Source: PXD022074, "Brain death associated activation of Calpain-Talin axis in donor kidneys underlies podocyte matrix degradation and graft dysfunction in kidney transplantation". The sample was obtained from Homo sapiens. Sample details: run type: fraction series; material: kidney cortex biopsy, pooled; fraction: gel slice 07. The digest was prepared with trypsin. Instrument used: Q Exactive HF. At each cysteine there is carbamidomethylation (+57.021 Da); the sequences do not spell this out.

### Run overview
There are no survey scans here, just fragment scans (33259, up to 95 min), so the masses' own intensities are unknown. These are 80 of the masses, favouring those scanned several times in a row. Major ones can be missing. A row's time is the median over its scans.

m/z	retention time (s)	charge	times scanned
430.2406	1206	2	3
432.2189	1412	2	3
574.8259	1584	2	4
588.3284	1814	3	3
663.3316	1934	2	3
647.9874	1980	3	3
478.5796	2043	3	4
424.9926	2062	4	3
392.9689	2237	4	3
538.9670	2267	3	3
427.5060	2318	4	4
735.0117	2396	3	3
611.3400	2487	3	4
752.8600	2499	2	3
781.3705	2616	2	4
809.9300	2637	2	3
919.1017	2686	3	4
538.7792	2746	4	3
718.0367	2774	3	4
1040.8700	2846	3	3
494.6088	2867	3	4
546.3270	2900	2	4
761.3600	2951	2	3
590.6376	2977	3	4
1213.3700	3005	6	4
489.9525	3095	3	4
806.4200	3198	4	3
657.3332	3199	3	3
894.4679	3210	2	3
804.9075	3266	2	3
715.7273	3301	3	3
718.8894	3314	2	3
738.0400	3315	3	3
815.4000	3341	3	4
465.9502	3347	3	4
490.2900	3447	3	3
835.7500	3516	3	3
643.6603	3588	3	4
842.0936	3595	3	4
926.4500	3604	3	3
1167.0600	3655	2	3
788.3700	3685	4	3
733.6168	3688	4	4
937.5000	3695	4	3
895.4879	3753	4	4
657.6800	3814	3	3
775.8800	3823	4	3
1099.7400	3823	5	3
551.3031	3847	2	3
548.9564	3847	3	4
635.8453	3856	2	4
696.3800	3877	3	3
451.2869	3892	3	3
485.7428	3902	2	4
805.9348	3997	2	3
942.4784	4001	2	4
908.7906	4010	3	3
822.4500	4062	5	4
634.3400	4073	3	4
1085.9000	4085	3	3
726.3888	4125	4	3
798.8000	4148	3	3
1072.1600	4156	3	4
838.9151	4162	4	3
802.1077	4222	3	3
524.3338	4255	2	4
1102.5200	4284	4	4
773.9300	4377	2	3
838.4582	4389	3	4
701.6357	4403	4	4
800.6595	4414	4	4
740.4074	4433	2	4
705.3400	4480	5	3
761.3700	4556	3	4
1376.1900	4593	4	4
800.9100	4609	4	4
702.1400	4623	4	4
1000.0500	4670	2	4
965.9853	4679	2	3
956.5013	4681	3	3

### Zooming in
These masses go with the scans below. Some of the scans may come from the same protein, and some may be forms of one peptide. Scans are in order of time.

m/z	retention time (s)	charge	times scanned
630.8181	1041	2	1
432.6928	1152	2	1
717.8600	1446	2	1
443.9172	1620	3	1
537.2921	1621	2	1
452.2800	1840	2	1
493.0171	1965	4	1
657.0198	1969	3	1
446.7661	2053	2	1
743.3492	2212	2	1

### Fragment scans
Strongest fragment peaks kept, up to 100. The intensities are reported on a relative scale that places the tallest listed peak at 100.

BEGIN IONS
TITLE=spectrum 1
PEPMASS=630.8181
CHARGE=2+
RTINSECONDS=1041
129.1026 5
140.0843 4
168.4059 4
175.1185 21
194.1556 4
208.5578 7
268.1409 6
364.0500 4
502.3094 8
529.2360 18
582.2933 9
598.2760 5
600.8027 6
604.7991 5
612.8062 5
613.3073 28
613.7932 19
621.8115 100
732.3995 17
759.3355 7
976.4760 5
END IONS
Assignments: y1+ at 175.1185 | y4+ at 502.3094 | y6+ at 732.3995 | y8+ at 976.4760 | b4+ at 529.2360 | b2-NH3+ at 268.1409 | p-H2O++ at 621.8115
Best candidate: QREDTEKAQR
Confidence in the match: 90%

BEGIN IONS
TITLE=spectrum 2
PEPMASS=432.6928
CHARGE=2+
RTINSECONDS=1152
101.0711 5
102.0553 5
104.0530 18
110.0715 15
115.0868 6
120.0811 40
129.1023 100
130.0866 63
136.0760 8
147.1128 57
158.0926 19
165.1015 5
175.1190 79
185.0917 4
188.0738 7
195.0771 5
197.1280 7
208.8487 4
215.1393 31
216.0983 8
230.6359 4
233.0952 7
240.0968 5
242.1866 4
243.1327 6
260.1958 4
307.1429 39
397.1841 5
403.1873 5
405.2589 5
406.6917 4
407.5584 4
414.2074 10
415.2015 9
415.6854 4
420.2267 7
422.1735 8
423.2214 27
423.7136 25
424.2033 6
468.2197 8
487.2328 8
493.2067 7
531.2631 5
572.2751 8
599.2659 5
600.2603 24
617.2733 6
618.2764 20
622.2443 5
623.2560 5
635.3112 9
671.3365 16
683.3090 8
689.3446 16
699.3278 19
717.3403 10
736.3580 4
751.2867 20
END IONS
Assignments: y1+ at 147.1128 | y2+ at 307.1429 | y3+ at 422.1735 | y4+ at 493.2067 | y5+ at 622.2443 | y6+ at 751.2867 | b2+ at 243.1327 | y1-H2O+ at 129.1023 | y1-NH3+ at 130.0866 | a2+ at 215.1393 | immonium E at 102.0553
Best candidate: IEEADCK
Confidence in the match: 99%

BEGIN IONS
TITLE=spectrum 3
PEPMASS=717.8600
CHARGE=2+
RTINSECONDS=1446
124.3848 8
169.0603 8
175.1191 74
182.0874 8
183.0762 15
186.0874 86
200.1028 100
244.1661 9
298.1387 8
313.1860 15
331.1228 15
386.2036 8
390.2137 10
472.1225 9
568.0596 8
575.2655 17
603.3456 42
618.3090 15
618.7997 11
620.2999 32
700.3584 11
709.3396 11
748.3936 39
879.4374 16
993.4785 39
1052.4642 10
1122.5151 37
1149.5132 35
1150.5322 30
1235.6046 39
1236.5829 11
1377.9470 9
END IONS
Assignments: y1+ at 175.1191 | y3+ at 390.2137 | y5+ at 620.2999 | y6+ at 748.3936 | y7+ at 879.4374 | y8+ at 993.4785 | y9+ at 1122.5151 | y10+ at 1235.6046 | y10++ at 618.3090 | b2+ at 200.1028 | b3+ at 313.1860 | b2-NH3+ at 183.0762 | p-NH3++ at 709.3396
Best candidate: AQLENMKTESQR
Confidence in the match: 90%

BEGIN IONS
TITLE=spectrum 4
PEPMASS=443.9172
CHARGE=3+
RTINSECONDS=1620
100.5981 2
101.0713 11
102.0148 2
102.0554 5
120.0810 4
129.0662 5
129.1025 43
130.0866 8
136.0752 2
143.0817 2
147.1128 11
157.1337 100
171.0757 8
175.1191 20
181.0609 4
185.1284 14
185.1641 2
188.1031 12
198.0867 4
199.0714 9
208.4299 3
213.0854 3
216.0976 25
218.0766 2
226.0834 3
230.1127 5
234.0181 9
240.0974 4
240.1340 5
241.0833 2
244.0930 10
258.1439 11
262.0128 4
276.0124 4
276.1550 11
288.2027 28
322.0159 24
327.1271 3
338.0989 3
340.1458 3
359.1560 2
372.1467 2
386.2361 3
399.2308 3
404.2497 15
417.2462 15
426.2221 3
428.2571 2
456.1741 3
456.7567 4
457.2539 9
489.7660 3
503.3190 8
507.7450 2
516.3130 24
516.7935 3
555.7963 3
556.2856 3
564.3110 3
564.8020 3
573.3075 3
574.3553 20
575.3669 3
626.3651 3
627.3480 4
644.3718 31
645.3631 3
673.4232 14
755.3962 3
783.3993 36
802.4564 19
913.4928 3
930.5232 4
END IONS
Assignments: y1+ at 147.1128 | y2+ at 276.1550 | y3+ at 404.2497 | y4+ at 503.3190 | y5+ at 574.3553 | y6+ at 673.4232 | y8+ at 930.5232 | y10++ at 573.3075 | b2+ at 185.1284 | y1-H2O+ at 129.1025 | y1-NH3+ at 130.0866 | y2-H2O+ at 258.1439 | y3-H2O+ at 386.2361 | y8-NH3+ at 913.4928 | y8-H2O++ at 456.7567 | y8-NH3++ at 457.2539 | y10-H2O++ at 564.3110 | y10-NH3++ at 564.8020 | a2+ at 157.1337 | internal-TQE at 359.1560 | immonium Q at 101.0713 | immonium E at 102.0554
Best candidate: AINTQEVAVKEK
Confidence in the match: 99%

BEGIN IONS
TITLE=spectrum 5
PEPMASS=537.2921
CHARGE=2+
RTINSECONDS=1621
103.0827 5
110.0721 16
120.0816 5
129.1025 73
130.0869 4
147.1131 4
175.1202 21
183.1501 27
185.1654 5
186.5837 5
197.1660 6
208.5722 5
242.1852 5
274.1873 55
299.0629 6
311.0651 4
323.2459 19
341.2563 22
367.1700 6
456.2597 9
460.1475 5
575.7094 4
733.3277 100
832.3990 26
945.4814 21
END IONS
Assignments: y1+ at 175.1202 | y2+ at 274.1873 | y6+ at 733.3277 | y6++ at 367.1700 | y7+ at 832.3990 | y8+ at 945.4814 | b2+ at 242.1852 | b3+ at 341.2563 | b3-H2O+ at 323.2459 | internal-PSCD at 460.1475
Best candidate: KLVPSCDVR
Confidence in the match: 99%

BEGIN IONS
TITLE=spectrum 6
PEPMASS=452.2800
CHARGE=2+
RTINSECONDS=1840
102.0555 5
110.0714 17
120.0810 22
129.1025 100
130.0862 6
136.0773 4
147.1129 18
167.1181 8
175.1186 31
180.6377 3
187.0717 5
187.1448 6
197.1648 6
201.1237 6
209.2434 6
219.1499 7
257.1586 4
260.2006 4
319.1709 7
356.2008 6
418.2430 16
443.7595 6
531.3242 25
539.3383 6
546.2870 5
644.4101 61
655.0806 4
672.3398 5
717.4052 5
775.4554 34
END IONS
Assignments: y1+ at 175.1186 | y3+ at 319.1709 | y4+ at 418.2430 | y5+ at 531.3242 | y6+ at 644.4101 | y7+ at 775.4554 | y5-H2O++ at 257.1586 | b3-NH3+ at 356.2008 | p-NH3++ at 443.7595
Best candidate: KMLLVGSR
Confidence in the match: 90%

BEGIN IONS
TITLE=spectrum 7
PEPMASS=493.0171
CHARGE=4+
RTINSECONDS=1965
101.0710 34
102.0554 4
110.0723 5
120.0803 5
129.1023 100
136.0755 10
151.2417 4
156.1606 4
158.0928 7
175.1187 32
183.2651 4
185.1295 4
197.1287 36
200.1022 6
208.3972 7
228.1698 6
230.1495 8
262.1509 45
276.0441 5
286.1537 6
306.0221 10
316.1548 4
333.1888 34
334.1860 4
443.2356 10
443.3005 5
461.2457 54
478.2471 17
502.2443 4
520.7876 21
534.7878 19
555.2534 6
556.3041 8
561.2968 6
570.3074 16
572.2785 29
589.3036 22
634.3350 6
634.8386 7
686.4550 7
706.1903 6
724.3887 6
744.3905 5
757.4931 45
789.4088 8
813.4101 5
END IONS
Assignments: y1+ at 175.1187 | y2+ at 262.1509 | y3+ at 333.1888 | y4+ at 461.2457 | y5+ at 589.3036 | b2+ at 228.1698 | b7+ at 744.3905 | b9++ at 478.2471 | b10++ at 534.7878 | b11++ at 570.3074 | b12++ at 634.3350 | y1-NH3+ at 158.0928 | y4-H2O+ at 443.2356 | y5-NH3+ at 572.2785 | y5-H2O++ at 286.1537 | y7-NH3+ at 813.4101 | y10-NH3++ at 556.3041 | b11-H2O++ at 561.2968 | internal-LA at 185.1295 | internal-AQ at 200.1022 | immonium Q at 101.0710 | b12++ iso1 at 634.8386
Best candidate: VKADKDSPNLAQLQQASR
Confidence in the match: 98%

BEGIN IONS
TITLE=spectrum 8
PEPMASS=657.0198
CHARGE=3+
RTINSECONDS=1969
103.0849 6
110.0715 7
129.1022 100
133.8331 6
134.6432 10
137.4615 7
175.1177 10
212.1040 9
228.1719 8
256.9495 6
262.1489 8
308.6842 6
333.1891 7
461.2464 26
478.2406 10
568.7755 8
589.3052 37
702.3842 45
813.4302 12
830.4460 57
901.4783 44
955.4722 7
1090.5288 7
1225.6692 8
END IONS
The same neutral mass as scan 7, in a different charge state and at about the same time. The peaks in common include that scan's b2+, b9++, y1+, y2+, y3+, y4+ and y5+.
Assignments: y1+ at 175.1177 | y2+ at 262.1489 | y3+ at 333.1891 | y4+ at 461.2464 | y5+ at 589.3052 | y6+ at 702.3842 | y7+ at 830.4460 | y8+ at 901.4783 | y11+ at 1225.6692 | b2+ at 228.1719 | b9+ at 955.4722 | b9++ at 478.2406 | y7-NH3+ at 813.4302 | internal-PN at 212.1040
Best candidate: VKADKDSPNLAQLQQASR
Confidence in the match: 98%

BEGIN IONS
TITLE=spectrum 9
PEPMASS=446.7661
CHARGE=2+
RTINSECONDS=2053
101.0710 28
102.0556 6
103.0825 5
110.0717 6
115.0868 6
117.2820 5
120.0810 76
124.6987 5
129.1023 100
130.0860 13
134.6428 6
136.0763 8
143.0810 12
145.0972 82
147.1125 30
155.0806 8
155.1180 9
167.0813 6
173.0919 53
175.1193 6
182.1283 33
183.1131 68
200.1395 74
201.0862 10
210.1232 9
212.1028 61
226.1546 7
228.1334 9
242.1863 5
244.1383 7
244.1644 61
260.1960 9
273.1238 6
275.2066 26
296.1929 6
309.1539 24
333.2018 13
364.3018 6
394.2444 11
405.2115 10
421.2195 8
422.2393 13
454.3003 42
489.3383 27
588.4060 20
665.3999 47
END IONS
Assignments: y1+ at 147.1125 | y2+ at 244.1644 | y4+ at 454.3003 | y6+ at 665.3999 | y6++ at 333.2018 | b2+ at 228.1334 | y1-H2O+ at 129.1023 | y1-NH3+ at 130.0860 | y2-H2O+ at 226.1546 | b2-H2O+ at 210.1232 | b4-H2O+ at 421.2195 | a1+ at 101.0710 | a2+ at 200.1395 | internal-PNP at 309.1539 | internal-PNPL at 422.2393
Best candidate: QVPNPLPK
Confidence in the match: 95%

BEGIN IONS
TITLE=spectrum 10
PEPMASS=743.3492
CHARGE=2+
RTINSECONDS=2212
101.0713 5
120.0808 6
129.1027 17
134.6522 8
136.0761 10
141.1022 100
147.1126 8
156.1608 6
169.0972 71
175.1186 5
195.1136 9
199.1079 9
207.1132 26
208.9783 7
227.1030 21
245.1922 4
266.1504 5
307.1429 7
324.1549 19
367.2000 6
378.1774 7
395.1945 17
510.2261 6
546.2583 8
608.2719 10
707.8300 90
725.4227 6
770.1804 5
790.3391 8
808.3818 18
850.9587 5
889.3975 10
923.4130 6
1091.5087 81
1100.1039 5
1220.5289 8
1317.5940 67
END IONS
Assignments: y1+ at 147.1126 | y2+ at 307.1429 | y3+ at 378.1774 | y5+ at 608.2719 | y7+ at 808.3818 | y8+ at 923.4130 | y10+ at 1091.5087 | y10++ at 546.2583 | y11+ at 1220.5289 | y12+ at 1317.5940 | y13++ at 707.8300 | b2+ at 169.0972 | b3+ at 266.1504 | b4+ at 395.1945 | y1-H2O+ at 129.1027 | a2+ at 141.1022 | a4+ at 367.2000 | internal-PP at 195.1136 | internal-PE-CO at 199.1079 | internal-PE at 227.1030 | internal-PPE at 324.1549
Best candidate: APPEPADSLTEACK
Confidence in the match: 99%

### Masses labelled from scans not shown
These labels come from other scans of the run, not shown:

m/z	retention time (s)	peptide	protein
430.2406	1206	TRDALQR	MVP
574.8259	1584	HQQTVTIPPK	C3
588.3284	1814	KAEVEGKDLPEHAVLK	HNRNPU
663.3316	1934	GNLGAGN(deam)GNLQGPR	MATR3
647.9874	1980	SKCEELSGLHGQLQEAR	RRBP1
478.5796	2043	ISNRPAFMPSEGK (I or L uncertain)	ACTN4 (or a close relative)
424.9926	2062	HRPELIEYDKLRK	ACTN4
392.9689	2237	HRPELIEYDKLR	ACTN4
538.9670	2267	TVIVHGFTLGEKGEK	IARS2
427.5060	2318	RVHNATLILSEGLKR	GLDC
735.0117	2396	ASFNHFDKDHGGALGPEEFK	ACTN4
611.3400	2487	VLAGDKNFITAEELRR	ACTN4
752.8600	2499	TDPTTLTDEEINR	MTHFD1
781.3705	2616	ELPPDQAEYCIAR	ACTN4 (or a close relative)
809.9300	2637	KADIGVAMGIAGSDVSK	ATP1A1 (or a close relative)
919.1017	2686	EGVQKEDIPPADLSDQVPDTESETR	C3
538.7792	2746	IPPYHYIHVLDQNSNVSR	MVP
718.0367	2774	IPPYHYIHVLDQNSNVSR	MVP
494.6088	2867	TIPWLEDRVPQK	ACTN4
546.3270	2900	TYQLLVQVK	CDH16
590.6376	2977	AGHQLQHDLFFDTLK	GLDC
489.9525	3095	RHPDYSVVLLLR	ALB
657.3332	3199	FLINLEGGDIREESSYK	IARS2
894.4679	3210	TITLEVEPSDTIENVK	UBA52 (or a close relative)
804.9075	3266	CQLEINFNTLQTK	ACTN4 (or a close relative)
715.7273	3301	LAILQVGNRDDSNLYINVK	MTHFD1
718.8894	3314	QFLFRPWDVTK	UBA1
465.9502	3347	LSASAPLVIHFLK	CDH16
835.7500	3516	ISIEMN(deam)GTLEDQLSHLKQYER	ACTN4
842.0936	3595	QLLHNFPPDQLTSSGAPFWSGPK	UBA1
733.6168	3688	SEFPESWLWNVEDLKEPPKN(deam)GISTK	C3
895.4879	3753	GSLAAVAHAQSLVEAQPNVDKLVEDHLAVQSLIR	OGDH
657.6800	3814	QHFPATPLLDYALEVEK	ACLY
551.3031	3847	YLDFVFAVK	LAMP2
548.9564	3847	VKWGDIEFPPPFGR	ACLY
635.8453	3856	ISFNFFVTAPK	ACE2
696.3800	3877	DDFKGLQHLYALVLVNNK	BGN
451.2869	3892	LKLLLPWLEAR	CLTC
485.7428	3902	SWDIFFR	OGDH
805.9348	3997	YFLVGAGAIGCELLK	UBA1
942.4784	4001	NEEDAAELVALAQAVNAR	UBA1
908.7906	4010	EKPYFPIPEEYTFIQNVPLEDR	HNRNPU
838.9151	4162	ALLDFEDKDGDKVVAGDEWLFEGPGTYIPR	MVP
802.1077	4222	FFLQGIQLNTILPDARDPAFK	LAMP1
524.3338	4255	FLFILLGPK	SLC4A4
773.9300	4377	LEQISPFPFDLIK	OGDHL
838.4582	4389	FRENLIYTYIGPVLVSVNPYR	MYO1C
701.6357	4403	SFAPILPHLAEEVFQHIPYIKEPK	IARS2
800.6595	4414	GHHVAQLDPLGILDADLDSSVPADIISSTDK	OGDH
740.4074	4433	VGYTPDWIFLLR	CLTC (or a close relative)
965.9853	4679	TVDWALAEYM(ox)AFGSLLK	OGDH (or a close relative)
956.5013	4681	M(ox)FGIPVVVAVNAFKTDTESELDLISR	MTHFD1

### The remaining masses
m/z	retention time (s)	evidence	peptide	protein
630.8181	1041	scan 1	QREDTEKAQR	HIP1
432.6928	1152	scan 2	IEEADCK	C6
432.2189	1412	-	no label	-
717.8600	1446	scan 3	AQLENMKTESQR	HIP1
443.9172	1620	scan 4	AINTQEVAVKEK	HIP1
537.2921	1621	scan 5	KLVPSCDVR	HKDC1
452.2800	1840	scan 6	KMLLVGSR	HIP1
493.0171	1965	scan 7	VKADKDSPNLAQLQQASR	HIP1
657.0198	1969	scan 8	VKADKDSPNLAQLQQASR	HIP1
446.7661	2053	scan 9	QVPNPLPK	HIP1
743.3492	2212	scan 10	APPEPADSLTEACK	HIP1
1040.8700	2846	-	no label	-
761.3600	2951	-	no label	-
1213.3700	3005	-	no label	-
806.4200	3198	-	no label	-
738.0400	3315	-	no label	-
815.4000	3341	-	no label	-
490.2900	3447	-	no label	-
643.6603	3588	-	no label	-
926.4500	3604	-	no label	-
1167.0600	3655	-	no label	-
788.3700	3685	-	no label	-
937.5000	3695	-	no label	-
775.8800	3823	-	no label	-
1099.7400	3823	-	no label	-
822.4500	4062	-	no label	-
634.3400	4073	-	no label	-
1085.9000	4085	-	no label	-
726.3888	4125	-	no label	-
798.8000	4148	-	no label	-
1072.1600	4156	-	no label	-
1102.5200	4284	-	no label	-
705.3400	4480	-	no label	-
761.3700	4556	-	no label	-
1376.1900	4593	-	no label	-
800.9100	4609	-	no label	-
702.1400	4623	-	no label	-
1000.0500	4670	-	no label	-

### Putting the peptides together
- Scans 1, 3, 4, 6, 7, 8, 9 and 10: 7 peptides of Huntingtin-interacting protein 1 (HIP1, O00291). These scans cover residues 10-17, 47-58, 389-400, 443-452, 621-628, 713-726 and 923-940 of its 1037 residues.